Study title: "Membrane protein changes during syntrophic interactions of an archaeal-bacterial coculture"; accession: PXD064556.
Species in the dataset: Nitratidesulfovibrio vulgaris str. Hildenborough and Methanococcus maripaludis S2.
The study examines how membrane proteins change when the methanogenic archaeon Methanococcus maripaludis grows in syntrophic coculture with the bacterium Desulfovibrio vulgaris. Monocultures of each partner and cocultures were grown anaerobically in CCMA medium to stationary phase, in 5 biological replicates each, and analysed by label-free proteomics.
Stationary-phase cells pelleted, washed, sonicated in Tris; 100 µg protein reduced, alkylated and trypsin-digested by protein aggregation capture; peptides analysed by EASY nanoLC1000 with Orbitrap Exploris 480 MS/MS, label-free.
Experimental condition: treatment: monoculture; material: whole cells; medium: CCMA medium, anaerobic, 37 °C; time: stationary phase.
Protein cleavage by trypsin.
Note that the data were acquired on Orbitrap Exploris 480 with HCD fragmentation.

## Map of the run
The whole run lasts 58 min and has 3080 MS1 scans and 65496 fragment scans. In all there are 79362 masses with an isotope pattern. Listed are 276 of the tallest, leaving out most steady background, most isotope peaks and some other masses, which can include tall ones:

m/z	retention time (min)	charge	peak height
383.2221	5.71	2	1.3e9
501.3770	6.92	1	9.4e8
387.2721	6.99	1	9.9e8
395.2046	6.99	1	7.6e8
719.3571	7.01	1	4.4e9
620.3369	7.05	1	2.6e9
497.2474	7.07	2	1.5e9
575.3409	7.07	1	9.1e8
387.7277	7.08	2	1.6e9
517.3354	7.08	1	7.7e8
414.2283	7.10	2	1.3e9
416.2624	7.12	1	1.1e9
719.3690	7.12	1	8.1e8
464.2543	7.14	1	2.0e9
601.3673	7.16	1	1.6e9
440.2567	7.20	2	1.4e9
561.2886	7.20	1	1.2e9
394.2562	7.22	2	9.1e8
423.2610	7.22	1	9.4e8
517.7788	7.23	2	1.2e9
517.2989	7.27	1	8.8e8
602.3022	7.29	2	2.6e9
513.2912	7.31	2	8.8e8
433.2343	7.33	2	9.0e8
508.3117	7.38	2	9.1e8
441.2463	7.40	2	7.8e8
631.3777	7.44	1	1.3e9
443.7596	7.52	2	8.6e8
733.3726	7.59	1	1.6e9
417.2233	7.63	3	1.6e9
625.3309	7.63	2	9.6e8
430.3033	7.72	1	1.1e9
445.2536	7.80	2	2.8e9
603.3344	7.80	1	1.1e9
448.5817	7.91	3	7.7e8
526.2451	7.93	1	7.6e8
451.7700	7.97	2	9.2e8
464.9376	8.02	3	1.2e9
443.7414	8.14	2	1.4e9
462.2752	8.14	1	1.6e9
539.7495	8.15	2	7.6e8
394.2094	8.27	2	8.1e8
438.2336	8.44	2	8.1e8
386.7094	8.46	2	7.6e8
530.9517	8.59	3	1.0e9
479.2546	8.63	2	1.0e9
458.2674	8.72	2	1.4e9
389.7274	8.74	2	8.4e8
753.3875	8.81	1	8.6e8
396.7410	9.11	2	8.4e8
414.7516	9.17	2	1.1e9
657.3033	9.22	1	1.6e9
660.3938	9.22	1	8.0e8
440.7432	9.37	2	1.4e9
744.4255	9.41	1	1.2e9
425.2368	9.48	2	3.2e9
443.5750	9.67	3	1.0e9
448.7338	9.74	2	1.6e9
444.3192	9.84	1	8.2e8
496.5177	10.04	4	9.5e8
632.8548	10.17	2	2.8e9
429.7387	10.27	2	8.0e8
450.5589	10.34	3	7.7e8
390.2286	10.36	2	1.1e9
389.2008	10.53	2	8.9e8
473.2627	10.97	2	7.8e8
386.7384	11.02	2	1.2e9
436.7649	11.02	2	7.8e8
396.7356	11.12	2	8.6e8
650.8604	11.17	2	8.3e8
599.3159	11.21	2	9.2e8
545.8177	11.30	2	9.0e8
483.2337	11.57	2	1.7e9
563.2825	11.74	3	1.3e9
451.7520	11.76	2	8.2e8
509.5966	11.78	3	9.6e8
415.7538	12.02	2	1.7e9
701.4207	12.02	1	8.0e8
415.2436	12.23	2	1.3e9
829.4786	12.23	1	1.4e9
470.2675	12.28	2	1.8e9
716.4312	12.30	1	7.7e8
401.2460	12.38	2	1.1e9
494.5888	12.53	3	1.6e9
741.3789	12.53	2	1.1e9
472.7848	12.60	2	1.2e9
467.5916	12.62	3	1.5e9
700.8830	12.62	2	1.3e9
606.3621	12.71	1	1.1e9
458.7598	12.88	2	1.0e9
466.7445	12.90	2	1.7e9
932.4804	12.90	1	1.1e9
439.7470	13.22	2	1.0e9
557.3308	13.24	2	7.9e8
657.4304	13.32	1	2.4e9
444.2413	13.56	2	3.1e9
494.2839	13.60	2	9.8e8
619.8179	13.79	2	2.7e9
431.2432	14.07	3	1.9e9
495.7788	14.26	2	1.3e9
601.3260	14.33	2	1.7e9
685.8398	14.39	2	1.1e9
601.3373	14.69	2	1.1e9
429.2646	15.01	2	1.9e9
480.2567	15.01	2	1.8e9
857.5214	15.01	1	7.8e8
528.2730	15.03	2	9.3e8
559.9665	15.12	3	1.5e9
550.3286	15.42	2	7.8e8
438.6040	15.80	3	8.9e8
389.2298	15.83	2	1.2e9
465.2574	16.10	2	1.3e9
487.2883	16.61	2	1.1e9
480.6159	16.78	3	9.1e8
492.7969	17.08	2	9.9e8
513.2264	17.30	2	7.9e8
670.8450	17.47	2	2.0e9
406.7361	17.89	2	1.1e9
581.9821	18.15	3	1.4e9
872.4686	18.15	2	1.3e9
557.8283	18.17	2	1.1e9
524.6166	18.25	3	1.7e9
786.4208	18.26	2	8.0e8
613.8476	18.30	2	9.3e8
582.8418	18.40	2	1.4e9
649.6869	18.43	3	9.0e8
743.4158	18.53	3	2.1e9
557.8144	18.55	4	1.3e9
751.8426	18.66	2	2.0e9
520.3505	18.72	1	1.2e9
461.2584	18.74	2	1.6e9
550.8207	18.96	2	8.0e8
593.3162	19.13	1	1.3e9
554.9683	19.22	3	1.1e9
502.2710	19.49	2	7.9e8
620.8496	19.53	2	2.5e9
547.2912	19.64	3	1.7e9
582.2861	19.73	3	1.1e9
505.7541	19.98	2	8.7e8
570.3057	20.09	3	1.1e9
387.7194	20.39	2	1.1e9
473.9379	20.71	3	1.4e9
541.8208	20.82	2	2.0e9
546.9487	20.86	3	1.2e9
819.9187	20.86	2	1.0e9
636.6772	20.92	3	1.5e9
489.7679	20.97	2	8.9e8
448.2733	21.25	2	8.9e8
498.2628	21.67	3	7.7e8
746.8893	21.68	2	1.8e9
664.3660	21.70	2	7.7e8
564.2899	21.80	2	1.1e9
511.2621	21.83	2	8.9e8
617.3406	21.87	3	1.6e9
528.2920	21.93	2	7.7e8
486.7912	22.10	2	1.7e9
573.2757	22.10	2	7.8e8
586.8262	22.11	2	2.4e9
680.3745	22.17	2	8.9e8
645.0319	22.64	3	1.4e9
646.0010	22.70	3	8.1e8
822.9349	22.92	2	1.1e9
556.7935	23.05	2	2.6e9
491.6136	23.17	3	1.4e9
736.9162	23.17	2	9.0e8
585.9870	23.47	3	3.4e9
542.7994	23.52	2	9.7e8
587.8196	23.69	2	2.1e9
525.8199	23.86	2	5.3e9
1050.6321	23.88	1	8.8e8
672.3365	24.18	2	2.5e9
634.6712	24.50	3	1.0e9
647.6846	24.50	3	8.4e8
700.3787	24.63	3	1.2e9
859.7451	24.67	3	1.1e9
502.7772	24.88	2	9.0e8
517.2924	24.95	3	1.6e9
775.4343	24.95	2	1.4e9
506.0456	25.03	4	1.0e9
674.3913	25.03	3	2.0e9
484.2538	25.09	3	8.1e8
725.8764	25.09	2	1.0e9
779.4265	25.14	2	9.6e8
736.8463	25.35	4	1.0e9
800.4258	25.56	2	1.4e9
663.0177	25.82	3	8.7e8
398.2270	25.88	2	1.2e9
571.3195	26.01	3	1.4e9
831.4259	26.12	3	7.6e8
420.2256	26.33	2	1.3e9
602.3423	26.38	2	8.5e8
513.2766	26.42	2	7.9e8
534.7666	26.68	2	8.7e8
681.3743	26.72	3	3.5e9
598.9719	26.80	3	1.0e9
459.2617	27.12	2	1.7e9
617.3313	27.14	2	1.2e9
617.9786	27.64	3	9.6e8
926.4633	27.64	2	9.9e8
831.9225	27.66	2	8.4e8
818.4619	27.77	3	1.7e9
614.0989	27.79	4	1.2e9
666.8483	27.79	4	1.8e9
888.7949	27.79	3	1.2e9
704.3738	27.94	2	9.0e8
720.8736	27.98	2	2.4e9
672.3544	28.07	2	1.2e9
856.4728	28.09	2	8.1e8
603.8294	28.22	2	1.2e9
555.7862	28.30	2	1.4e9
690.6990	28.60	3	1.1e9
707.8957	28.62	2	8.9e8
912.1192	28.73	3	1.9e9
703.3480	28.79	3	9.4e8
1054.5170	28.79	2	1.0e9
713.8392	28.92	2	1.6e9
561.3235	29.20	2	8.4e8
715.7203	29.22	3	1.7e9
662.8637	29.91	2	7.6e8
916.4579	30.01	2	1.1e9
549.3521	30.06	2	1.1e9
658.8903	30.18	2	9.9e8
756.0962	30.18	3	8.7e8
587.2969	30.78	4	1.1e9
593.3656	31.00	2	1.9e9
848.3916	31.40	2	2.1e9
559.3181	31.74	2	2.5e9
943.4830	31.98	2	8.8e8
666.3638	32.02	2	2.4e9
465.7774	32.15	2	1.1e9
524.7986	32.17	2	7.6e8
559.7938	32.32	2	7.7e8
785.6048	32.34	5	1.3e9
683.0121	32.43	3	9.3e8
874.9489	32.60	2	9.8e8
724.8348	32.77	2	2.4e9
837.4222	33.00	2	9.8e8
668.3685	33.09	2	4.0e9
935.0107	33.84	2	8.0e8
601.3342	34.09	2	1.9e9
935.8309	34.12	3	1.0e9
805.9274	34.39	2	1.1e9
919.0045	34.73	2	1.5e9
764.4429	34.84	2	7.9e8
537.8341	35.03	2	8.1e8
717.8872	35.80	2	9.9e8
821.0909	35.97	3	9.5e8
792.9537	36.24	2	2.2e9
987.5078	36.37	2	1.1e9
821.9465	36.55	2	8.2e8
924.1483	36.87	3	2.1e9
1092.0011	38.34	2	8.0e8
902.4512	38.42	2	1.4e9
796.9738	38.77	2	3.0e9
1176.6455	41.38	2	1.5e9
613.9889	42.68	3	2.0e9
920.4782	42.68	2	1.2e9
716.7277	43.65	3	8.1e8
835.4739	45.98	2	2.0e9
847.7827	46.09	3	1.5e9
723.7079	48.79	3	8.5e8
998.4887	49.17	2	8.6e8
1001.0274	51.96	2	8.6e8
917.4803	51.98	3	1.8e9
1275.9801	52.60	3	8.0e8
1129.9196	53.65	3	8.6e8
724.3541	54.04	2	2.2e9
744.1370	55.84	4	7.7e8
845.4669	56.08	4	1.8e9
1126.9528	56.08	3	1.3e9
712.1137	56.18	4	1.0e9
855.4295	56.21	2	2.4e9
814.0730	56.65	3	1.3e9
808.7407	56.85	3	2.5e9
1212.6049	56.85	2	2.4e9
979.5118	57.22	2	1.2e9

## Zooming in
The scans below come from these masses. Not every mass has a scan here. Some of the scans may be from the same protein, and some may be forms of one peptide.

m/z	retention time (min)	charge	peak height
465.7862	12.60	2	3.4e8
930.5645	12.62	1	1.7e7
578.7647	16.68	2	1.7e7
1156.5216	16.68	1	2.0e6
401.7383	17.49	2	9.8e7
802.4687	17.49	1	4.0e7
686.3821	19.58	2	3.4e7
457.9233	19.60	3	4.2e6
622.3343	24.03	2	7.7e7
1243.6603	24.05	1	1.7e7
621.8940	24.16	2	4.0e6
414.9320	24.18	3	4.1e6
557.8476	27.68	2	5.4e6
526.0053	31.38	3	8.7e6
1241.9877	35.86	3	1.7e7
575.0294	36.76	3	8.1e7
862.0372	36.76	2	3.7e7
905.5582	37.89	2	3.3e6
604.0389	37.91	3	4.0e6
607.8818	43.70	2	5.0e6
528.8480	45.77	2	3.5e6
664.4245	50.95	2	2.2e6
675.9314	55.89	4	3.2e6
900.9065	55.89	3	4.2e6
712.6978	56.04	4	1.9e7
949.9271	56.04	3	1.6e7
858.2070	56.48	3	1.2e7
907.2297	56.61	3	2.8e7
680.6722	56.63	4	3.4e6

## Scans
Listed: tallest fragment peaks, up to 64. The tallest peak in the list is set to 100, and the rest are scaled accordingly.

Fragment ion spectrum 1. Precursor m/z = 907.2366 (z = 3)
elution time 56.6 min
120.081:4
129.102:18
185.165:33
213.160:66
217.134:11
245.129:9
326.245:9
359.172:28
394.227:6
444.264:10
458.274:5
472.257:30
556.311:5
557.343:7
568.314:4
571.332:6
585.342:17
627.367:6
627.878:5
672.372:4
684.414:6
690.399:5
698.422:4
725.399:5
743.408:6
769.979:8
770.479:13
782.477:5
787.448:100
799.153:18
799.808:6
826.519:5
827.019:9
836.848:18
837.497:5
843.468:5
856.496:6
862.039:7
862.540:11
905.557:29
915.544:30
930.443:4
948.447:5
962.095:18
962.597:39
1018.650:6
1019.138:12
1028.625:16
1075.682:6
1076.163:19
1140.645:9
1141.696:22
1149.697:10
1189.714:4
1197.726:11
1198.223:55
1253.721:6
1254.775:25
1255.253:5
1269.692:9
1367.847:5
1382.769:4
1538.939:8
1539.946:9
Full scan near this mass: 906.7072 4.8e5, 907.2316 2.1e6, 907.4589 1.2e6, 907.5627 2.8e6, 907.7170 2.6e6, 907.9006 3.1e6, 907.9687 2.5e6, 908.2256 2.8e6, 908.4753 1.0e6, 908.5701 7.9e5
Peptide: IVLPFNLISAIGNIILIKPPITGRF
Est. probability: 0.90
Protein: Conserved hypothetical archaeal protein (MMP0736, Q6LZ93)
Fragment annotation:
120.081	imm. F
185.165	a2
213.160	b2
217.134	int. PF-CO
245.129	int. PF
326.245	b3
359.172	int. PFN
394.227	y7++
458.274	y8++
472.257	int. LPFN
585.342	int. PFNLI
672.372	y6-H2O
684.414	b6
690.399	y6
769.979	y14++
770.479	y14++ isotope
787.448	y7
826.519	y15++
827.019	y15++ isotope
862.039	y16++
862.540	y16++ isotope
905.557	y17++
915.544	y8
962.095	y18++
962.597	y18++ isotope
1018.650	y19++
1028.625	y9
1141.696	y10
1197.726	y22++
1538.939	y14
1539.946	y14 isotope

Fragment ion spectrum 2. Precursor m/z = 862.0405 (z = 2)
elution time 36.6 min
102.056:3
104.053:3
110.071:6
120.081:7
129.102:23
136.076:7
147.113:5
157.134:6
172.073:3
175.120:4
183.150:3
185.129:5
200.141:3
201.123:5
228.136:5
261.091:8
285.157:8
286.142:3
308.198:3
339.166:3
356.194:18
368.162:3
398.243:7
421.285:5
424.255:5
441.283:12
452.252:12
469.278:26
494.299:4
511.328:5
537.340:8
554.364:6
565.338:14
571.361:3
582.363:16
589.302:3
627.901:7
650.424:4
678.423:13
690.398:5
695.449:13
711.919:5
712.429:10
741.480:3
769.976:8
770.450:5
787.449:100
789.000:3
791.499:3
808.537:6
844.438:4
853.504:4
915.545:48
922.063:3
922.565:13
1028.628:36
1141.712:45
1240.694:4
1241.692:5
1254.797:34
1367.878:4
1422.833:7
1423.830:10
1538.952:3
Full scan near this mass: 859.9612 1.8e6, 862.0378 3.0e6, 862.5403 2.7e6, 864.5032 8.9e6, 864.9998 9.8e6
Compared with scan 1, this peptide measures about 996.62 Da lighter. Recurring here: scan 1's y6, y7, y8, y9, y10, y14 and y14++.
Peptide: AIGNIILIKPPITGRF
Est. probability: 0.99
Protein: Conserved hypothetical archaeal protein (MMP0736, Q6LZ93)
Fragment annotation:
120.081	imm. F
157.134	a2
172.073	int. GN
185.129	b2
200.141	int. NI-CO
228.136	int. NI
285.157	int. IGN
308.198	int. PPI
339.166	b4-NH3
356.194	b4
398.243	int. IGNI
441.283	a5
452.252	b5-NH3
469.278	b5
554.364	a6
565.338	b6-NH3
571.361	y10++
582.363	b6
627.901	y11++
678.423	b7-NH3
690.398	y6
695.449	b7
769.976	y14++
787.449	y7
791.499	b8-NH3
808.537	b8
915.545	y8
1028.628	y9
1141.712	y10
1254.797	y11
1367.878	y12
1538.952	y14

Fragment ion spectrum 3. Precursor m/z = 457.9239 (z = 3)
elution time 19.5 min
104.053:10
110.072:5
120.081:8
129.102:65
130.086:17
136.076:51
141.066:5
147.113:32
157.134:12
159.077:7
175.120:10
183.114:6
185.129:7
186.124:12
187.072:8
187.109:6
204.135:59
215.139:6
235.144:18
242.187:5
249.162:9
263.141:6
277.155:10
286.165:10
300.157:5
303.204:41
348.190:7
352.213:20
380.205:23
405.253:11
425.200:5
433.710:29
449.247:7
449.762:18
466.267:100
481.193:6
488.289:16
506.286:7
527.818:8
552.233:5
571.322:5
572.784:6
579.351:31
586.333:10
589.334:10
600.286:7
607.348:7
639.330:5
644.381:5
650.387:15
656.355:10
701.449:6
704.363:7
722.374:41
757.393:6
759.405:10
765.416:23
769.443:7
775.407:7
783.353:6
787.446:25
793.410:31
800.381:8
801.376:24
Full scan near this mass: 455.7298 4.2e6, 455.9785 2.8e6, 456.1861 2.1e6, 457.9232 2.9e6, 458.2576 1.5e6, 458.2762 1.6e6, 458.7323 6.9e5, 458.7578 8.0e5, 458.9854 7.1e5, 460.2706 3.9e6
Peptide: KIYTTDAIYVGK
Est. probability: 0.99
Protein: Conserved hypothetical archaeal protein (MMP0736, Q6LZ93)
Fragment annotation:
129.102	y1-H2O
130.086	y1-NH3
136.076	imm. Y
147.113	y1
157.134	int. AI-CO
159.077	int. DA-CO
185.129	int. AI
186.124	y2-H2O
187.072	int. DA
187.109	y2-NH3
204.135	y2
235.144	int. YV-CO
242.187	b2
249.162	int. IY-CO
263.141	int. YV
277.155	int. IY
300.157	int. DAI
303.204	y3
348.190	int. AIY
405.253	b3
466.267	y4
481.193	int. YTTD
488.289	b4-H2O
579.351	y5
589.334	b5-H2O
607.348	b5
650.387	y6
704.363	b6-H2O
722.374	b6
765.416	y7
775.407	b7-H2O
793.410	b7

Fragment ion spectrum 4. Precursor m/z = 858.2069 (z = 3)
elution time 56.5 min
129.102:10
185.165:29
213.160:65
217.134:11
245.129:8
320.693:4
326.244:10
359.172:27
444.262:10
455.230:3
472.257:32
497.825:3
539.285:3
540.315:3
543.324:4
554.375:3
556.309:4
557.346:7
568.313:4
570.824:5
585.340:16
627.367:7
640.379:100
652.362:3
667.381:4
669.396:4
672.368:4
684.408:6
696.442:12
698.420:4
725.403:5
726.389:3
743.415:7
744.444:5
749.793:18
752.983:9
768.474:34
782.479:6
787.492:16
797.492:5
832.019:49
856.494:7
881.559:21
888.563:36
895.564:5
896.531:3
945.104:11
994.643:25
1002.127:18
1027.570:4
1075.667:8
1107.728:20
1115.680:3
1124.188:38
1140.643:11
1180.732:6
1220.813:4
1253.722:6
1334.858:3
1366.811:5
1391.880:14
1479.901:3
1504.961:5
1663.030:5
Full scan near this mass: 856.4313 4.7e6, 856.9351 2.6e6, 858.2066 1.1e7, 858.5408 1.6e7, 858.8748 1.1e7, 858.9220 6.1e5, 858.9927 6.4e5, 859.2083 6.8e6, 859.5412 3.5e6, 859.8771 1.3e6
Relative to scan 1, this peptide measures about 147.09 Da lighter. Shared peaks include scan 1's b2, b3 and b6. Shifted by that mass, divided by the ion's charge: that scan's y14 to 1391.880 (y13 here), y14++ to 696.442 (y13++ here), y15++ to 752.983 (y14++ here), y17++ to 832.019 (y16++ here), y18++ to 888.563 (y17++ here).
Peptide: IVLPFNLISAIGNIILIKPPITGR
Est. probability: 0.99
Protein: Conserved hypothetical archaeal protein (MMP0736, Q6LZ93)
Fragment annotation:
185.165	a2
213.160	b2
217.134	int. PF-CO
245.129	int. PF
320.693	y6++
326.244	b3
359.172	int. PFN
472.257	int. LPFN
497.825	y9++
543.324	y5
585.340	int. PFNLI
640.379	y6
667.381	b6-NH3
672.368	int. PFNLIS
684.408	b6
696.442	y13++
749.793	y21+++
752.983	y14++
768.474	y7
787.492	y22+++
797.492	b7
832.019	y16++
881.559	y8
888.563	y17++
945.104	y18++
994.643	y9
1002.127	y19++
1075.667	y20++
1107.728	y10
1115.680	y21-NH3++
1124.188	y21++
1180.732	y22++
1220.813	y11
1334.858	y12
1391.880	y13
1504.961	y14
1663.030	y16

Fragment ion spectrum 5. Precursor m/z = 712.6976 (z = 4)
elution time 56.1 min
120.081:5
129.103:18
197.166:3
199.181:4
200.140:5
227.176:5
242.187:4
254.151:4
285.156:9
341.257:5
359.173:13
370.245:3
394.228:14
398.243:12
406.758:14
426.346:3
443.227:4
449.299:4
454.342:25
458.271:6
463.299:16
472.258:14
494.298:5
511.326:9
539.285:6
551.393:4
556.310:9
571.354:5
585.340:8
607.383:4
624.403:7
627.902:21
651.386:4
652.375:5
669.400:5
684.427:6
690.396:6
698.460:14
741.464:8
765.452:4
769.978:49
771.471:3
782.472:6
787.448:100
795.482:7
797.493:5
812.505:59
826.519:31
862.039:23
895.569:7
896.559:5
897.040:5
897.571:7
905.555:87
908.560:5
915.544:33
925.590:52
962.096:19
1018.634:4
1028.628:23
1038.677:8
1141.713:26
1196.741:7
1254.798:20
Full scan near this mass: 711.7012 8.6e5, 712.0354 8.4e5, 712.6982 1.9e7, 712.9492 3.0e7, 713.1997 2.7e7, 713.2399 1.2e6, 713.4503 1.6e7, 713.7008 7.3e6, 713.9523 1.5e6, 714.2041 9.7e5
Against scan 1, the neutral mass is about 128.07 Da heavier. Shared peaks include scan 1's y9, y10, y14++, y15++, y16++, y17++, y18++ and y19++. Shifted by that mass: that scan's b6 to 812.505 (b7 here).
Peptide: KIVLPFNLISAIGNIILIKPPITGRF
Est. probability: 0.99
Protein: Conserved hypothetical archaeal protein (MMP0736, Q6LZ93)
Fragment annotation:
120.081	imm. F
199.181	int. LI-CO
227.176	int. LI
242.187	b2
285.156	int. IGN
341.257	b3
359.173	int. PFN
394.228	y7++
398.243	b7-NH3++
406.758	b7++
426.346	a4
454.342	b4
458.271	y8++
463.299	b8++
472.258	int. LPFN
511.326	b9-NH3++
551.393	b5
571.354	y10++
585.340	int. PFNLI
627.902	y11++
690.396	y6
698.460	b6
741.464	y13++
769.978	y14++
787.448	y7
795.482	b7-NH3
797.493	b15++
812.505	b7
826.519	y15++
862.039	y16++
897.040	y17-NH3++
905.555	y17++
908.560	b8-NH3
915.544	y8
925.590	b8
962.096	y18++
1018.634	y19++
1028.628	y9
1038.677	b9
1141.713	y10
1196.741	b11
1254.798	y11

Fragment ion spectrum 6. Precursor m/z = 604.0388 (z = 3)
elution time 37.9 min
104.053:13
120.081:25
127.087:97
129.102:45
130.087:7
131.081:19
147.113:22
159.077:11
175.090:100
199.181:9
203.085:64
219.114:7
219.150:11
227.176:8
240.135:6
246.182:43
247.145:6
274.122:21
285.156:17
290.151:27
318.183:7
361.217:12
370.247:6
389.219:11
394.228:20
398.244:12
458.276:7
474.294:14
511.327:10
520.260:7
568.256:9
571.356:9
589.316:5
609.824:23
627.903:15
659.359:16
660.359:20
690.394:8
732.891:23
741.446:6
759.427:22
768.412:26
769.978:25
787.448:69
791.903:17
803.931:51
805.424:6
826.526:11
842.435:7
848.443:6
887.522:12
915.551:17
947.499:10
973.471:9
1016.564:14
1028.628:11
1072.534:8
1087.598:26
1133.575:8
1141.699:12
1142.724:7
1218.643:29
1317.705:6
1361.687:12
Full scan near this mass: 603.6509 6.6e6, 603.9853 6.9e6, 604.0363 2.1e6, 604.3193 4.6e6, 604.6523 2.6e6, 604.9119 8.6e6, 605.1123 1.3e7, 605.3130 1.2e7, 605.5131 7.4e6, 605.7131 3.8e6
Relative to scan 2, the neutral mass is about 87.03 Da heavier. Recurring here: scan 2's y6, y7, y8, y9, y10++, y11++ and y14++.
Peptide: SAIGNIILIKPPITGRF
Est. probability: 0.99
Protein: Conserved hypothetical archaeal protein (MMP0736, Q6LZ93)
Fragment annotation:
120.081	imm. F
131.081	a2
159.077	b2
285.156	int. IGN
394.228	y7++
398.244	int. IGNI
458.276	y8++
571.356	y10++
627.903	y11++
690.394	y6
769.978	y14++
787.448	y7
826.526	y15++
915.551	y8
1028.628	y9

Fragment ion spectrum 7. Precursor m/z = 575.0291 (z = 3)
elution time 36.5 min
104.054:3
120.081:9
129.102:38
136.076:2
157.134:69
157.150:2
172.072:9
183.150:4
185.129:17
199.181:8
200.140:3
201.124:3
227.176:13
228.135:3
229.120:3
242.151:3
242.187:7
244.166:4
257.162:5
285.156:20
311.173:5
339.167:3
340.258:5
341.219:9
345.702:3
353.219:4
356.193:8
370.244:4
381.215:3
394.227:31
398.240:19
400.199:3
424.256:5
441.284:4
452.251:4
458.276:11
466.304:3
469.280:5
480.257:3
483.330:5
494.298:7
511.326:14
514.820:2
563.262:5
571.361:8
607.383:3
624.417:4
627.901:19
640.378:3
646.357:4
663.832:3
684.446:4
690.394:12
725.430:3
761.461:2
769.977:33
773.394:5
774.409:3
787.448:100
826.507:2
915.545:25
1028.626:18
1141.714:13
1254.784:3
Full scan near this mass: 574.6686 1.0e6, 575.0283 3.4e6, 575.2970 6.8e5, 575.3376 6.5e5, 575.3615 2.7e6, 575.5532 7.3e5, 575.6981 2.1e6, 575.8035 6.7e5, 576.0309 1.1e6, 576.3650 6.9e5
Same neutral mass as scan 2, in a different charge state and at about the same time. Recurring here: that scan's y7, y8, y9, y10, y10++, y11, y11++ and y14++.
Peptide: AIGNIILIKPPITGRF
Est. probability: 0.99
Protein: Conserved hypothetical archaeal protein (MMP0736, Q6LZ93)
Fragment annotation:
120.081	imm. F
157.134	a2
172.072	int. GN
185.129	b2
199.181	int. II-CO
200.140	int. NI-CO
227.176	int. II
228.135	int. NI
242.151	b3
242.187	int. IK
285.156	int. IGN
339.167	b4-NH3
340.258	int. IIL
341.219	int. NII
345.702	y6++
356.193	b4
394.227	y7++
398.240	int. IGNI
441.284	a5
452.251	b5-NH3
458.276	y8++
469.280	b5
480.257	y4
514.820	y9++
571.361	y10++
627.901	y11++
684.446	y12++
690.394	y6
761.461	y14-NH3++
769.977	y14++
787.448	y7
826.507	y15++
915.545	y8
1028.626	y9
1141.714	y10
1254.784	y11

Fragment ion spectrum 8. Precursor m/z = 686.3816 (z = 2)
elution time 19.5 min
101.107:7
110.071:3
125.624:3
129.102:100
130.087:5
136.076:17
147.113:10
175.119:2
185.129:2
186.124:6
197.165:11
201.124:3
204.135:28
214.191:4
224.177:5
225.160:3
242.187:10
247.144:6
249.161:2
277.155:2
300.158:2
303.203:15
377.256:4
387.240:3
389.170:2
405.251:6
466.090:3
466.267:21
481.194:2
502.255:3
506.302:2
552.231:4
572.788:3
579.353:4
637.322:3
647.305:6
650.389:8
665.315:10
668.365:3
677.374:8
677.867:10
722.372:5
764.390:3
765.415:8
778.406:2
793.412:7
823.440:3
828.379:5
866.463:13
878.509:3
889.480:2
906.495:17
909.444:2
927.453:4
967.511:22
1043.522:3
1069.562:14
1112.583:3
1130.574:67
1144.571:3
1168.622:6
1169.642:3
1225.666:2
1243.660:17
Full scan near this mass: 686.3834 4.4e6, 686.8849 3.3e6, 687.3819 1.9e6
Same neutral mass as scan 3, at another charge and at about the same time. The peaks in common include that scan's b7, y1, y2, y3, y4, y5, y6 and y7.
Peptide: KIYTTDAIYVGK
Est. probability: 0.99
Protein: Conserved hypothetical archaeal protein (MMP0736, Q6LZ93)
Fragment annotation:
101.107	a1
129.102	y1-H2O
130.087	y1-NH3
136.076	imm. Y
147.113	y1
185.129	int. AI
186.124	y2-H2O
204.135	y2
214.191	a2
224.177	b2-H2O
225.160	b2-NH3
242.187	b2
249.161	int. IY-CO
277.155	int. IY
300.158	int. DAI
303.203	y3
377.256	a3
387.240	b3-H2O
389.170	int. TTDA
405.251	b3
466.267	y4
481.194	int. YTTD
506.302	b4
579.353	y5
650.389	y6
677.374	precursor-H2O++
677.867	precursor-NH3++
722.372	b6
765.415	y7
793.412	b7
866.463	y8
906.495	b8
967.511	y9
1069.562	b9
1130.574	y10
1168.622	b10
1243.660	y11

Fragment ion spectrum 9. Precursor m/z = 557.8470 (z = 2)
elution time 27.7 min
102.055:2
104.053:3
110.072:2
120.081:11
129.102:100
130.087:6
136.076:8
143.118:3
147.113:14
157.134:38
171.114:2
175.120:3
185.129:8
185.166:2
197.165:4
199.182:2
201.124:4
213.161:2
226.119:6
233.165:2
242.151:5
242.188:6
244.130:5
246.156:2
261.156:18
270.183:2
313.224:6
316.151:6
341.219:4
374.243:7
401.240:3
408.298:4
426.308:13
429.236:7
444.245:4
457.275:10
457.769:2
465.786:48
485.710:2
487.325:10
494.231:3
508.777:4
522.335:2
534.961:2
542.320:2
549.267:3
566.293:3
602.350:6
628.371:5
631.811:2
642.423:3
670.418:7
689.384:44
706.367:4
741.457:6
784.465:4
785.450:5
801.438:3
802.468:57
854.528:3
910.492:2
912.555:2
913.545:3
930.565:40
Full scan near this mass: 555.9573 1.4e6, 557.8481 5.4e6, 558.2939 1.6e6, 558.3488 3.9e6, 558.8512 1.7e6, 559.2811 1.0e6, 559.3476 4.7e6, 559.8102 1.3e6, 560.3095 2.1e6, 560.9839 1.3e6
Peptide: AIKISDLLNK
Est. probability: 0.99
Protein: Conserved hypothetical archaeal protein (MMP0736, Q6LZ93)
Fragment annotation:
129.102	y1-H2O
130.087	y1-NH3
147.113	y1
157.134	a2
185.129	b2
201.124	int. IS
242.188	int. IK
244.130	y2-NH3
261.156	y2
313.224	b3
316.151	int. ISD
341.219	int. LLN
374.243	y3
408.298	b4-H2O
426.308	b4
429.236	int. ISDL
444.245	int. KISD
457.275	y8-NH3++
465.786	y8++
487.325	y4
602.350	y5
628.371	b6
689.384	y6
741.457	b7
784.465	y7-H2O
785.450	y7-NH3
802.468	y7
912.555	y8-H2O
913.545	y8-NH3
930.565	y8

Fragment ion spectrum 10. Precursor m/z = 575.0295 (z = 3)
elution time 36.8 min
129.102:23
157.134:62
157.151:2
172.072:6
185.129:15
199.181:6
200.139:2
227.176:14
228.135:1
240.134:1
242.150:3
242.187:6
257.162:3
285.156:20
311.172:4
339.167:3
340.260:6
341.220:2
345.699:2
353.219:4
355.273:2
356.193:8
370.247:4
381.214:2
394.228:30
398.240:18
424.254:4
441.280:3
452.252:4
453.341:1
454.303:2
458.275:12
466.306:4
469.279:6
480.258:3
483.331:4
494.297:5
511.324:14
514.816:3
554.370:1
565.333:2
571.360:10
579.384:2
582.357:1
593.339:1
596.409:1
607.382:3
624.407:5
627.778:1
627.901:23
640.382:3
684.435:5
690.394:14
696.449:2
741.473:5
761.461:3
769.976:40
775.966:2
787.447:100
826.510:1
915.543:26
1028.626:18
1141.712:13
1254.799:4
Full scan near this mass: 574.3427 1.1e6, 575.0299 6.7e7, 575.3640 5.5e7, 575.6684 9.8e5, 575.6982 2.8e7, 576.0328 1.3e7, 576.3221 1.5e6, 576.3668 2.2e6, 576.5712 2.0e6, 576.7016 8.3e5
Same neutral mass as scan 2, at another charge and at about the same time. The peaks in common include that scan's y7, y8, y9, y10, y10++, y11, y11++ and y14++.
Peptide: AIGNIILIKPPITGRF
Est. probability: 0.99
Protein: Conserved hypothetical archaeal protein (MMP0736, Q6LZ93)
Fragment annotation:
157.134	a2
172.072	int. GN
185.129	b2
199.181	int. II-CO
200.139	int. NI-CO
227.176	int. II
228.135	int. NI
242.150	b3
242.187	int. IK
285.156	int. IGN
339.167	b4-NH3
340.260	int. IIL
341.220	int. NII
345.699	y6++
355.273	int. LIK
356.193	b4
394.228	y7++
398.240	int. IGNI
441.280	a5
452.252	b5-NH3
453.341	int. IILI
454.303	int. NIIL
458.275	y8++
469.279	b5
480.258	y4
514.816	y9++
554.370	a6
565.333	b6-NH3
571.360	y10++
582.357	b6
593.339	y5
627.901	y11++
690.394	y6
761.461	y14-NH3++
769.976	y14++
787.447	y7
826.510	y15++
915.543	y8
1028.626	y9
1141.712	y10
1254.799	y11

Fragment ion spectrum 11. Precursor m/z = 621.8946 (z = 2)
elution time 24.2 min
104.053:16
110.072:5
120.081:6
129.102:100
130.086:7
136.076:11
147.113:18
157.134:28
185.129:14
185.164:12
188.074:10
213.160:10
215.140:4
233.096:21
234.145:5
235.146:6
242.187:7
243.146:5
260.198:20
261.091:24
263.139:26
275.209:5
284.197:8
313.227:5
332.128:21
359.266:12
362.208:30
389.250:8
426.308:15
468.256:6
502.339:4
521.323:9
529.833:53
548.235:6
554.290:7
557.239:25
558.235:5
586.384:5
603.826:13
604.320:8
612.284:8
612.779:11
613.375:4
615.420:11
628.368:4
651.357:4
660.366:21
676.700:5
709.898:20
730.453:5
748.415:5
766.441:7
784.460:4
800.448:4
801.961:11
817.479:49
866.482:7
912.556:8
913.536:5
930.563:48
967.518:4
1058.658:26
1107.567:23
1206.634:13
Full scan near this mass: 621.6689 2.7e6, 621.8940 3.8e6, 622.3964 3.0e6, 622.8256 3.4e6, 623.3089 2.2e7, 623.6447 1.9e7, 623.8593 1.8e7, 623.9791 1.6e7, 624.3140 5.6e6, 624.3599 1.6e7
Relative to scan 9, this peptide measures about 128.10 Da heavier. Recurring here: that scan's b2, b3, b4, b6 and y1. Shifted by that mass: that scan's y2 to 389.250 (y3 here), y3 to 502.339 (y4 here), y4 to 615.420 (y5 here), y5 to 730.453 (y6 here), y6 to 817.479 (y7 here).
Peptide: AIKISDLLNKK
Est. probability: 0.99
Protein: Conserved hypothetical archaeal protein (MMP0736, Q6LZ93)
Fragment annotation:
129.102	y1-H2O
130.086	y1-NH3
147.113	y1
157.134	a2
185.129	b2
275.209	y2
313.227	b3
389.250	y3
426.308	b4
502.339	y4
521.323	y9-NH3++
529.833	y9++
613.375	precursor-NH3++
615.420	y5
628.368	b6
730.453	y6
800.448	y7-NH3
817.479	y7
912.556	y8-H2O
913.536	y8-NH3
930.563	y8
1058.658	y9

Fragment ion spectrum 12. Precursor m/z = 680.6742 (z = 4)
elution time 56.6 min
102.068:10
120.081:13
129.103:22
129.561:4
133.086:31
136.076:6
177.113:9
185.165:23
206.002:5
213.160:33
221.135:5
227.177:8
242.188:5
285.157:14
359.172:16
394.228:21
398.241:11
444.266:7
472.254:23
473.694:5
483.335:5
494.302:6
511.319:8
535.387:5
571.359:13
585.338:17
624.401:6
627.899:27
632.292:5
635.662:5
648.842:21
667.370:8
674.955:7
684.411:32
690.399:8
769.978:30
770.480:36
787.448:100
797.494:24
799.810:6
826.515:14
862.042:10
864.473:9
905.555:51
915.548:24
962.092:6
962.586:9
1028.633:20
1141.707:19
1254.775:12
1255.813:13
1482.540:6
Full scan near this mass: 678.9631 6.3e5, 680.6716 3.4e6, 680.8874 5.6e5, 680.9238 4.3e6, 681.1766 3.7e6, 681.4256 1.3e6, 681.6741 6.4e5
The same neutral mass as scan 1, at another charge and at about the same time. Shared peaks include that scan's y8, y9, y10, y14++, y15++, y16++, y17++ and y18++.
Peptide: IVLPFNLISAIGNIILIKPPITGRF
Est. probability: 0.99
Protein: Conserved hypothetical archaeal protein (MMP0736, Q6LZ93)
Fragment annotation:
120.081	imm. F
185.165	a2
213.160	b2
227.177	int. LI
242.188	int. IK
285.157	int. IGN
359.172	int. PFN
394.228	y7++
398.241	int. IGNI
472.254	int. LPFN
571.359	y10++
585.338	int. PFNLI
627.899	y11++
667.370	b6-NH3
684.411	b6
690.399	y6
769.978	y14++
770.480	y14++ isotope
787.448	y7
797.494	b7
826.515	y15++
862.042	y16++
905.555	y17++
915.548	y8
962.092	y18++
962.586	y18++ isotope
1028.633	y9
1141.707	y10
1254.775	y11

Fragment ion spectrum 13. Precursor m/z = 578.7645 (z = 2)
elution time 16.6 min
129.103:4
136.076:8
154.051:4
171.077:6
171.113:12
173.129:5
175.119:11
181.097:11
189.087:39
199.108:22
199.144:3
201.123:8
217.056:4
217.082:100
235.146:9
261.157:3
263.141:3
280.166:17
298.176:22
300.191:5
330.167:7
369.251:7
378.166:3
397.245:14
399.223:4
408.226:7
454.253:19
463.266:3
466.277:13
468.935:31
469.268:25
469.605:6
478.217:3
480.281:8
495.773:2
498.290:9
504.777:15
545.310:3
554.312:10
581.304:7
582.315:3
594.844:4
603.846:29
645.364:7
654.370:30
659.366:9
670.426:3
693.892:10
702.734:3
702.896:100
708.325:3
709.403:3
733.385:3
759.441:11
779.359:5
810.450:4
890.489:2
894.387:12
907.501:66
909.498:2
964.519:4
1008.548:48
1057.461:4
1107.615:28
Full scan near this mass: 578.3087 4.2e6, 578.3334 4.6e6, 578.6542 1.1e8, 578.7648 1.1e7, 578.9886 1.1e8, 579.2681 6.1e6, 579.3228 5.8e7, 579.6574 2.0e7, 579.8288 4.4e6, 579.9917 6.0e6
Peptide: VYDAMVDTDK
Est. probability: 0.90
Protein: Conserved hypothetical archaeal protein (MMP0736, Q6LZ93)
Fragment annotation:
129.103	y1-H2O
136.076	imm. Y
235.146	a2
263.141	b2
378.166	b3
478.217	y4
708.325	y6
779.359	y7
894.387	y8
1057.461	y9
Probably mixed in: SEIPTVVTPTKDYKR [z=3] - y1 175.119, b2 217.082, b3 330.167, y3 466.277, y4 581.304, y5 709.403, y6 810.450, y7 907.501, y8 1008.548, y9 1107.615

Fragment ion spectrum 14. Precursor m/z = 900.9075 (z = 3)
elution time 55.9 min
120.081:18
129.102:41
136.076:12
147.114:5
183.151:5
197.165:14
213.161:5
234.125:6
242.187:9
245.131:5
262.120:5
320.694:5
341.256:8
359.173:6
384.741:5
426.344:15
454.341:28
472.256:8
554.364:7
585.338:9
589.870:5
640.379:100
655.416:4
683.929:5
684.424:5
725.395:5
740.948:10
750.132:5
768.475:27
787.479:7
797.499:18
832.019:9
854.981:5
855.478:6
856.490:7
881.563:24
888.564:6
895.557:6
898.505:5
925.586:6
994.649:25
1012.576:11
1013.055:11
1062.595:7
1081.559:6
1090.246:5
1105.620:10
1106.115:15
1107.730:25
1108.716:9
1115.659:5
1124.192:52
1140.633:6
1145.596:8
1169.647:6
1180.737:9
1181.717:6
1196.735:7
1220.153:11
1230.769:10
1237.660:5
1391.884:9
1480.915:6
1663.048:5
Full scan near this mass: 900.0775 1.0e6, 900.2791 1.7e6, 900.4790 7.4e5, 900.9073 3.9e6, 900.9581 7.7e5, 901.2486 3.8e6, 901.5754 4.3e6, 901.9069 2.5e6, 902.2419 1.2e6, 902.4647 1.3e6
Compared with scan 4, the neutral mass is about 128.10 Da heavier. Shared peaks include scan 4's y9, y10, y13, y16, y16++, y17++, y21++ and y22++. Shifted by that mass: that scan's b2 to 341.256 (b3 here), b3 to 454.341 (b4 here), b7 to 925.586 (b8 here).
Peptide: KIVLPFNLISAIGNIILIKPPITGR
Est. probability: 0.99
Protein: Conserved hypothetical archaeal protein (MMP0736, Q6LZ93)
Fragment annotation:
120.081	imm. F
213.161	int. IV
234.125	int. FN-CO
242.187	b2
245.131	int. PF
262.120	int. FN
320.694	y6++
341.256	b3
359.173	int. PFN
384.741	y7++
426.344	a4
454.341	b4
472.256	int. LPFN
554.364	y10++
585.338	int. PFNLI
589.870	b11-H2O++
640.379	y6
655.416	b12++
683.929	b13++
740.948	b14++
768.475	y7
797.499	b15++
832.019	y16++
881.563	y8
888.564	y17++
925.586	b8
994.649	y9
1107.730	y10
1115.659	y21-NH3++
1124.192	y21++
1180.737	y22++
1196.735	b11
1391.884	y13
1480.915	b14
1663.048	y16

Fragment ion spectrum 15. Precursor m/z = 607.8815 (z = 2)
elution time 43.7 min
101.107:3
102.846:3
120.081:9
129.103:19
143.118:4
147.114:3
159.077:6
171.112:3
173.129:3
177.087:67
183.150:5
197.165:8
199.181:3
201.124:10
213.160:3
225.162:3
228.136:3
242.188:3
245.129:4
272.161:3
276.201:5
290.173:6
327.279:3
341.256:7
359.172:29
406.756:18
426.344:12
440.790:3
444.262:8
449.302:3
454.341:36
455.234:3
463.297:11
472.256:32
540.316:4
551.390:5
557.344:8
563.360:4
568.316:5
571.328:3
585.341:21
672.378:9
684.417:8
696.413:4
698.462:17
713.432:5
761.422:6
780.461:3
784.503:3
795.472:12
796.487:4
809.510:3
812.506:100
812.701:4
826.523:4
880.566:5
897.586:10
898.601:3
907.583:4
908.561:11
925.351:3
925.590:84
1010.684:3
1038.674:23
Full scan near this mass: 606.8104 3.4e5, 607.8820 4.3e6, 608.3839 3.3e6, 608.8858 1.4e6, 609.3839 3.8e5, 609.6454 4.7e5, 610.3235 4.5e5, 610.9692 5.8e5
Relative to scan 14, this peptide measures about 1485.95 Da lighter. Recurring here: that scan's b2, b3, b4 and b8.
Peptide: KIVLPFNLISA
Est. probability: 0.99
Protein: Conserved hypothetical archaeal protein (MMP0736, Q6LZ93)
Fragment annotation:
101.107	a1
120.081	imm. F
159.077	y2-H2O
173.129	int. IS-CO
177.087	y2
201.124	int. IS
213.160	int. IV
225.162	b2-NH3
228.136	int. NL
242.188	b2
245.129	int. PF
272.161	y3-H2O
276.201	b5++
290.173	y3
341.256	b3
359.172	int. PFN
406.756	b7++
426.344	a4
454.341	b4
463.297	b8++
472.256	int. LPFN
551.390	b5
563.360	b10++
585.341	int. PFNLI
672.378	int. PFNLIS
698.462	b6
761.422	y7
795.472	b7-NH3
812.506	b7
907.583	b8-H2O
908.561	b8-NH3
925.590	b8
1010.684	a9
1038.674	b9

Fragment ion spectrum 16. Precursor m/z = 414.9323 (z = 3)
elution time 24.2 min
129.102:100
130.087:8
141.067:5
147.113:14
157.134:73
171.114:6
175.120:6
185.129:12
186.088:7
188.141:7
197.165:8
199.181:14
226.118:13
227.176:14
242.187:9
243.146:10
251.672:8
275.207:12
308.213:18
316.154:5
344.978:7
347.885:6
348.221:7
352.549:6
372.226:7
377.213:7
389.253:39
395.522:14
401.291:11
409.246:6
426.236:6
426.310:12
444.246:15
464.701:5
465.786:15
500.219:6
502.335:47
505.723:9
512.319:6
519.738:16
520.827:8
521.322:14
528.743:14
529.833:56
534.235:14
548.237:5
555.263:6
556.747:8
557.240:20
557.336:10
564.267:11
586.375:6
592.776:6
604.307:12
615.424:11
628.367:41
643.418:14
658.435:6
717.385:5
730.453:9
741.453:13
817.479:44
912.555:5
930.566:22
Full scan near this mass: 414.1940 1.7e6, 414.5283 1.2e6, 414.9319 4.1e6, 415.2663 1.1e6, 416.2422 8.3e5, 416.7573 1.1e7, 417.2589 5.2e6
Same neutral mass as scan 11, in a different charge state and at about the same time. The peaks in common include scan 11's y2, y3, y4, y5, y6, y7, y8 and y9++.
Peptide: AIKISDLLNKK
Est. probability: 0.99
Protein: Conserved hypothetical archaeal protein (MMP0736, Q6LZ93)
Fragment annotation:
129.102	y1-H2O
130.087	y1-NH3
147.113	y1
157.134	a2
185.129	b2
199.181	int. LL-CO
227.176	int. LL
242.187	int. IK
243.146	int. NK
251.672	y4++
275.207	y2
308.213	y5++
316.154	int. ISD
372.226	y3-NH3
389.253	y3
409.246	y7++
426.310	b4
444.246	int. KISD
465.786	y8++
502.335	y4
520.827	y9-H2O++
521.322	y9-NH3++
529.833	y9++
586.375	y10++
615.424	y5
628.367	b6
730.453	y6
741.453	b7
817.479	y7
912.555	y8-H2O
930.566	y8

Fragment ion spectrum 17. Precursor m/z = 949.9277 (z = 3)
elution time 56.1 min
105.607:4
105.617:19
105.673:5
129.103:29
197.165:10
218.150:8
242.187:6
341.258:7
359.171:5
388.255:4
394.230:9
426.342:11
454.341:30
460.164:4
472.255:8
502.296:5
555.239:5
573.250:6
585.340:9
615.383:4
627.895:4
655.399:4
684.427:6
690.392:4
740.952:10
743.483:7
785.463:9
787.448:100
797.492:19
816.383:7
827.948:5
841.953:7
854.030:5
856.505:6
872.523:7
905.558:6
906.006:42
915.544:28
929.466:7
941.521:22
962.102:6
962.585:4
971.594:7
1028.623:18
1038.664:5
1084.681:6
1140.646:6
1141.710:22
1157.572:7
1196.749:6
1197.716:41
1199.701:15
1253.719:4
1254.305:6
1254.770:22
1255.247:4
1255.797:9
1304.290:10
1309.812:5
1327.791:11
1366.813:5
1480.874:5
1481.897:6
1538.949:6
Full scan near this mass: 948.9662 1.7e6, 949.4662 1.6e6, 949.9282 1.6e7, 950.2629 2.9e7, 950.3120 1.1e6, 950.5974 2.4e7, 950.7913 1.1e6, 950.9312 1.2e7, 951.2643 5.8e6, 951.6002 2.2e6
Same neutral mass as scan 5, at another charge and at about the same time. Shared peaks include that scan's y7++, y8, y9, y10, y11, y11++, y17++ and y18++.
Peptide: KIVLPFNLISAIGNIILIKPPITGRF
Est. probability: 0.99
Protein: Conserved hypothetical archaeal protein (MMP0736, Q6LZ93)
Fragment annotation:
242.187	b2
341.258	b3
359.171	int. PFN
394.230	y7++
426.342	a4
454.341	b4
472.255	int. LPFN
585.340	int. PFNLI
627.895	y11++
690.392	y6
740.952	b14++
787.448	y7
797.492	b15++
854.030	b16++
905.558	y17++
915.544	y8
962.102	y18++
1028.623	y9
1038.664	b9
1141.710	y10
1196.749	b11
1197.716	y22++
1254.770	y11
1309.812	b12
1480.874	b14
1481.897	y13
1538.949	y14

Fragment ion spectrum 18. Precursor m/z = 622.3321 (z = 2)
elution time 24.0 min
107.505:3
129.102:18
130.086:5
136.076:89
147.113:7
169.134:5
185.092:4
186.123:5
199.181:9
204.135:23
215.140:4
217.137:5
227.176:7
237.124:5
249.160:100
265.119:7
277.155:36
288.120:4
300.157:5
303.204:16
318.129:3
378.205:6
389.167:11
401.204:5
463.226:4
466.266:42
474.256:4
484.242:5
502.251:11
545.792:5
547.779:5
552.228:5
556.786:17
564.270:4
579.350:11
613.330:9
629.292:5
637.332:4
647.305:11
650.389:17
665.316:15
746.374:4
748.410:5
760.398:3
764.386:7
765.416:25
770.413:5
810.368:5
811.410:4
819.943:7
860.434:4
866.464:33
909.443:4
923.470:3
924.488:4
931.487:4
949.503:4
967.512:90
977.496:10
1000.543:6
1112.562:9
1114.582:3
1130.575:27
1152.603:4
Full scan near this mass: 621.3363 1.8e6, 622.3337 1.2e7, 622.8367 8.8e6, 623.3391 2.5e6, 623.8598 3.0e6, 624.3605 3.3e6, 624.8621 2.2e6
Compared with scan 8, this peptide measures about 128.10 Da lighter. The peaks in common include scan 8's y3, y4, y5, y6, y7, y8, y9 and y10. Shifted by that mass: scan 8's b3 to 277.155 (b2 here), b4 to 378.205 (b3 here), b7 to 665.316 (b6 here).
Peptide: IYTTDAIYVGK
Est. probability: 0.99
Protein: Conserved hypothetical archaeal protein (MMP0736, Q6LZ93)
Fragment annotation:
129.102	y1-H2O
130.086	y1-NH3
136.076	imm. Y
147.113	y1
186.123	y2-H2O
204.135	y2
237.124	int. YT-CO
249.160	a2
265.119	int. YT
277.155	b2
288.120	int. TDA
300.157	int. DAI
303.204	y3
318.129	int. TTD
378.205	b3
389.167	int. TTDA
401.204	int. TDAI
466.266	y4
556.786	y10-H2O++
579.350	y5
613.330	precursor-H2O++
647.305	b6-H2O
650.389	y6
665.316	b6
765.416	y7
866.464	y8
949.503	y9-H2O
967.512	y9
1112.562	y10-H2O
1130.575	y10

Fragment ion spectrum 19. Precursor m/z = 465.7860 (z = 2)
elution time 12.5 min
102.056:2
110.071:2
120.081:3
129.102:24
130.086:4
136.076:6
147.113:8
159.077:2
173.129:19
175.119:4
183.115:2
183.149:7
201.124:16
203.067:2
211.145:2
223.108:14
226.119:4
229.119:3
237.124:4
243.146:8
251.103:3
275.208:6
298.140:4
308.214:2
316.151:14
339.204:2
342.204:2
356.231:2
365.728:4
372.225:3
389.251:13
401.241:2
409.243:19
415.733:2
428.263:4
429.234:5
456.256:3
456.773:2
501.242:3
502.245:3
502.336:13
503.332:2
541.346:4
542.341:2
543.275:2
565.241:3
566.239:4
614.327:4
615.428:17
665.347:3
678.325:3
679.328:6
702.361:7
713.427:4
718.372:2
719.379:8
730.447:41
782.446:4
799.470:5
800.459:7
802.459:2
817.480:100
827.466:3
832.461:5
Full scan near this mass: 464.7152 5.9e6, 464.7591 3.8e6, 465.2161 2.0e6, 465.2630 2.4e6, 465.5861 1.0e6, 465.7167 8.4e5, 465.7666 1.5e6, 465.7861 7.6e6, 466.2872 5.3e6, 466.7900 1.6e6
Against scan 11, the neutral mass is about 312.22 Da lighter. Recurring here: scan 11's y1, y2, y3, y4, y6 and y7. Moved by the same mass: that scan's b6 to 316.151 (b3 here).
Peptide: ISDLLNKK
Est. probability: 0.99
Protein: Conserved hypothetical archaeal protein (MMP0736, Q6LZ93)
Fragment annotation:
129.102	y1-H2O
130.086	y1-NH3
147.113	y1
173.129	a2
183.115	b2-H2O
201.124	b2
203.067	int. SD
229.119	int. DL
243.146	int. NK
275.208	y2
298.140	b3-H2O
308.214	y5++
316.151	b3
342.204	int. DLL
356.231	int. LNK
365.728	y6++
372.225	y3-NH3
389.251	y3
401.241	a4
409.243	y7++
429.234	b4
502.336	y4
713.427	y6-NH3
730.447	y6
799.470	y7-H2O
800.459	y7-NH3
817.480	y7

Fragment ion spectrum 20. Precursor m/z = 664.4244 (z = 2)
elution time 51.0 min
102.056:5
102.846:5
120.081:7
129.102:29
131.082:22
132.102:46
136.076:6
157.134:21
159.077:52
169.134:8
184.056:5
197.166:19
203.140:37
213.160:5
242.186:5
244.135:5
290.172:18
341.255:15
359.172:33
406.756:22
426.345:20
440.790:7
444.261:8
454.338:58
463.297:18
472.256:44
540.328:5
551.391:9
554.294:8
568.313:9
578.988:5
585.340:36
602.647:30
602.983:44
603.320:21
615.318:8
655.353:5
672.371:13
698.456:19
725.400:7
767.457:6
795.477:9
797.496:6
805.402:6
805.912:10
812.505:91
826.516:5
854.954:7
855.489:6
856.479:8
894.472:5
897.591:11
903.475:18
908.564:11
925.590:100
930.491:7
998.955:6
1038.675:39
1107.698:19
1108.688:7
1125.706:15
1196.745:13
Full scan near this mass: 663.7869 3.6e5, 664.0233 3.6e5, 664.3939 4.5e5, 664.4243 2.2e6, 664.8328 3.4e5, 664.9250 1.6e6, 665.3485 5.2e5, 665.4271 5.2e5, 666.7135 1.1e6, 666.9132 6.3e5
Compared with scan 15, this peptide measures about 113.09 Da heavier. Shared peaks include scan 15's b4, b5, b6, b7, b7++, b8, b8++ and b9. Shifted by that mass: scan 15's y2 to 290.172 (y3 here).
Peptide: KIVLPFNLISAI
Est. probability: 0.99
Protein: Conserved hypothetical archaeal protein (MMP0736, Q6LZ93)
Fragment annotation:
120.081	imm. F
131.082	int. SA-CO
132.102	y1
159.077	int. SA
203.140	y2
213.160	int. IV
242.186	b2
290.172	y3
341.255	b3
359.172	int. PFN
406.756	b7++
426.345	a4
454.338	b4
463.297	b8++
472.256	int. LPFN
551.391	b5
585.340	int. PFNLI
672.371	int. PFNLIS
698.456	b6
795.477	b7-NH3
812.505	b7
897.591	a8
908.564	b8-NH3
925.590	b8
1038.675	b9
1107.698	b10-H2O
1108.688	b10-NH3
1125.706	b10
1196.745	b11

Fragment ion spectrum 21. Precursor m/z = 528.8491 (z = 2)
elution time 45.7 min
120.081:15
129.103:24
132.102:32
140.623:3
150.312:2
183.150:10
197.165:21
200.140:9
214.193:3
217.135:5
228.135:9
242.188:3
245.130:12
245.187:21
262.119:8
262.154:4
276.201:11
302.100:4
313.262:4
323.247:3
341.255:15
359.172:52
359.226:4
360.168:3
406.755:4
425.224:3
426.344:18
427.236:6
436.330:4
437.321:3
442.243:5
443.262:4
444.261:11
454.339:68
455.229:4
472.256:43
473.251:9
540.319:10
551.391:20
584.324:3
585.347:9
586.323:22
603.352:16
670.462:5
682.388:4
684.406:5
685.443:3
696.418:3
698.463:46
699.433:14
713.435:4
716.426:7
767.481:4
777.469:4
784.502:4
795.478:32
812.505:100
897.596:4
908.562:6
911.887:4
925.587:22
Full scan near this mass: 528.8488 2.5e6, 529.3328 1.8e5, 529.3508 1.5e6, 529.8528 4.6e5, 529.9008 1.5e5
Compared with scan 15, this peptide measures about 158.06 Da lighter. Shared peaks include that scan's b3, b4, b5, b5++, b6, b7, b7++ and b8. Moved by the same mass: that scan's y7 to 603.352 (y5 here).
Peptide: KIVLPFNLI
Est. probability: 0.99
Protein: Conserved hypothetical archaeal protein (MMP0736, Q6LZ93)
Fragment annotation:
120.081	imm. F
132.102	y1
200.140	int. NL-CO
214.193	a2
217.135	int. PF-CO
228.135	int. NL
242.188	b2
245.130	int. PF
245.187	y2
262.119	int. FN
276.201	b5++
313.262	a3
323.247	b3-H2O
341.255	b3
359.172	int. PFN
359.226	y3
406.755	b7++
426.344	a4
436.330	b4-H2O
454.339	b4
472.256	int. LPFN
551.391	b5
586.323	y5-NH3
603.352	y5
670.462	a6
698.463	b6
716.426	y6
795.478	b7-NH3
812.505	b7
897.596	a8
908.562	b8-NH3
925.587	b8

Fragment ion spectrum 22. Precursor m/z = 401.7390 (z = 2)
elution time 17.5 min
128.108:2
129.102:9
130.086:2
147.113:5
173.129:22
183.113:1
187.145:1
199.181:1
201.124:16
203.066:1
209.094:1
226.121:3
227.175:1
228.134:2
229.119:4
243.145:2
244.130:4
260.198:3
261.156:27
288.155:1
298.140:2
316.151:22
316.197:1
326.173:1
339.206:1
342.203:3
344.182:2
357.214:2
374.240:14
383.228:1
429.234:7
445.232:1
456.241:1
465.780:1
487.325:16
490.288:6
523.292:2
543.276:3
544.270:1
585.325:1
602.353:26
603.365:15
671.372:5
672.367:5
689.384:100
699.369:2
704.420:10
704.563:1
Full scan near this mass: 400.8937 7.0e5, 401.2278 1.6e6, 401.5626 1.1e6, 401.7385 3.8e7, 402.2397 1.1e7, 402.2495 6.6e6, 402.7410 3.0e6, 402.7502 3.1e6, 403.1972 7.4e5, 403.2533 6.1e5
Compared with scan 19, this peptide measures about 128.09 Da lighter. Shared peaks include that scan's b2, b3, b4 and y1. Shifted by that mass: that scan's y3 to 261.156 (y2 here), y4 to 374.240 (y3 here), y6 to 602.353 (y5 here), y7 to 689.384 (y6 here).
Peptide: ISDLLNK
Est. probability: 0.99
Protein: Conserved hypothetical archaeal protein (MMP0736, Q6LZ93)
Fragment annotation:
129.102	y1-H2O
130.086	y1-NH3
147.113	y1
173.129	a2
183.113	b2-H2O
199.181	int. LL-CO
201.124	b2
203.066	int. SD
227.175	int. LL
228.134	int. LN
229.119	int. DL
243.145	y2-H2O
244.130	y2-NH3
261.156	y2
288.155	a3
298.140	b3-H2O
316.151	b3
342.203	int. DLL
357.214	y3-NH3
374.240	y3
429.234	b4
487.325	y4
585.325	y5-NH3
602.353	y5
671.372	y6-H2O
689.384	y6

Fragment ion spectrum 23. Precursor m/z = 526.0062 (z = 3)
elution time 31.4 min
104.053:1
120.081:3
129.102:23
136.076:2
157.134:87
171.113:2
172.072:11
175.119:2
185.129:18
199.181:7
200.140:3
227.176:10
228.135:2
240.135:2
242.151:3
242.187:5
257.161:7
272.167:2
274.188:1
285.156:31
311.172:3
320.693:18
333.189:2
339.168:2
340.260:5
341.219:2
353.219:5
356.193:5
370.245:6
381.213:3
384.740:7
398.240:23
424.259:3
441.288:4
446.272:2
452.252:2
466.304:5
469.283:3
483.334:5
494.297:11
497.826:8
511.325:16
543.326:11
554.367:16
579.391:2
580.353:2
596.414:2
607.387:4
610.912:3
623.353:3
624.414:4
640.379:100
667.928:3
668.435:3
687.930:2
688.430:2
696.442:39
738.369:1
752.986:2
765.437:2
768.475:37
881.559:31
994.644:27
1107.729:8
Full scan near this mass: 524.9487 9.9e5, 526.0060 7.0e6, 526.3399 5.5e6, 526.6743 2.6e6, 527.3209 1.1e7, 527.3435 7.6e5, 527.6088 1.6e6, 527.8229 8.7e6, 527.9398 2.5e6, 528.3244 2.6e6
Relative to scan 7, this peptide measures about 147.07 Da lighter. The peaks in common include scan 7's b2, b3, b4 and b5. Shifted by that mass, divided by the ion's charge: scan 7's y4 to 333.189 (y3 here), y6 to 543.326 (y5 here), y6++ to 272.167 (y5++ here), y7 to 640.379 (y6 here), y7++ to 320.693 (y6++ here).
Peptide: AIGNIILIKPPITGR
Est. probability: 0.99
Protein: Conserved hypothetical archaeal protein (MMP0736, Q6LZ93)
Fragment annotation:
157.134	a2
171.113	int. IG
172.072	int. GN
175.119	y1
185.129	b2
199.181	int. II-CO
200.140	int. NI-CO
227.176	int. II
228.135	int. NI
242.151	b3
242.187	int. IK
272.167	y5++
285.156	int. IGN
320.693	y6++
333.189	y3
339.168	b4-NH3
340.260	int. IIL
341.219	int. NII
356.193	b4
384.740	y7++
398.240	int. IGNI
441.288	y8++
446.272	y4
452.252	b5-NH3
469.283	b5
497.826	y9++
543.326	y5
554.367	y10++
610.912	y11++
623.353	y6-NH3
640.379	y6
667.928	y12++
668.435	y12++ isotope
687.930	y13-NH3++
688.430	y13-NH3++ isotope
696.442	y13++
752.986	y14++
768.475	y7
881.559	y8
994.644	y9
1107.729	y10

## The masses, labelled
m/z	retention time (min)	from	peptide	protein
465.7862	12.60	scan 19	ISDLLNKK	Conserved hypothetical archaeal protein (Q6LZ93)
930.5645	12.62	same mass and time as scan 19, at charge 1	ISDLLNKK	Conserved hypothetical archaeal protein (Q6LZ93)
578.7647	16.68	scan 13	VYDAMVDTDK	Conserved hypothetical archaeal protein (Q6LZ93)
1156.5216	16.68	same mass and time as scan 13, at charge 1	VYDAMVDTDK	Conserved hypothetical archaeal protein (Q6LZ93)
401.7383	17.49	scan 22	ISDLLNK	Conserved hypothetical archaeal protein (Q6LZ93)
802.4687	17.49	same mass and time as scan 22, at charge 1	ISDLLNK	Conserved hypothetical archaeal protein (Q6LZ93)
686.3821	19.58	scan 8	KIYTTDAIYVGK	Conserved hypothetical archaeal protein (Q6LZ93)
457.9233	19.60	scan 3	KIYTTDAIYVGK	Conserved hypothetical archaeal protein (Q6LZ93)
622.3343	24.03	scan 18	IYTTDAIYVGK	Conserved hypothetical archaeal protein (Q6LZ93)
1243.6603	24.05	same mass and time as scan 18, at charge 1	IYTTDAIYVGK	Conserved hypothetical archaeal protein (Q6LZ93)
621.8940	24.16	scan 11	AIKISDLLNKK	Conserved hypothetical archaeal protein (Q6LZ93)
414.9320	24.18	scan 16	AIKISDLLNKK	Conserved hypothetical archaeal protein (Q6LZ93)
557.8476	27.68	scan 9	AIKISDLLNK	Conserved hypothetical archaeal protein (Q6LZ93)
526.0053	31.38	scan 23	AIGNIILIKPPITGR	Conserved hypothetical archaeal protein (Q6LZ93)
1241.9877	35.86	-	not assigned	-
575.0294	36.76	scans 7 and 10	AIGNIILIKPPITGRF	Conserved hypothetical archaeal protein (Q6LZ93)
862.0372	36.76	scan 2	AIGNIILIKPPITGRF	Conserved hypothetical archaeal protein (Q6LZ93)
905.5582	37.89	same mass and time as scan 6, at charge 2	SAIGNIILIKPPITGRF	Conserved hypothetical archaeal protein (Q6LZ93)
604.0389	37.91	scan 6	SAIGNIILIKPPITGRF	Conserved hypothetical archaeal protein (Q6LZ93)
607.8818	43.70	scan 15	KIVLPFNLISA	Conserved hypothetical archaeal protein (Q6LZ93)
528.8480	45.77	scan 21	KIVLPFNLI	Conserved hypothetical archaeal protein (Q6LZ93)
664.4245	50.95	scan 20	KIVLPFNLISAI	Conserved hypothetical archaeal protein (Q6LZ93)
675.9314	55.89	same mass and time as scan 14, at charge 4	KIVLPFNLISAIGNIILIKPPITGR	Conserved hypothetical archaeal protein (Q6LZ93)
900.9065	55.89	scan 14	KIVLPFNLISAIGNIILIKPPITGR	Conserved hypothetical archaeal protein (Q6LZ93)
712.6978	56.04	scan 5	KIVLPFNLISAIGNIILIKPPITGRF	Conserved hypothetical archaeal protein (Q6LZ93)
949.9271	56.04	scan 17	KIVLPFNLISAIGNIILIKPPITGRF	Conserved hypothetical archaeal protein (Q6LZ93)
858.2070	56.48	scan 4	IVLPFNLISAIGNIILIKPPITGR	Conserved hypothetical archaeal protein (Q6LZ93)
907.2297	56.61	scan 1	IVLPFNLISAIGNIILIKPPITGRF	Conserved hypothetical archaeal protein (Q6LZ93)
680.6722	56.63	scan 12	IVLPFNLISAIGNIILIKPPITGRF	Conserved hypothetical archaeal protein (Q6LZ93)

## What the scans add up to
- Scans 1, 2, 3, 4, 5, 6, 7, 8, 9, 10, 11, 12, 13, 14, 15, 16, 17, 18, 19, 20, 21, 22 and 23: 17 peptides of Conserved hypothetical archaeal protein (MMP0736, Q6LZ93). These scans cover residues 2-33 and 59-84 of its 84 residues.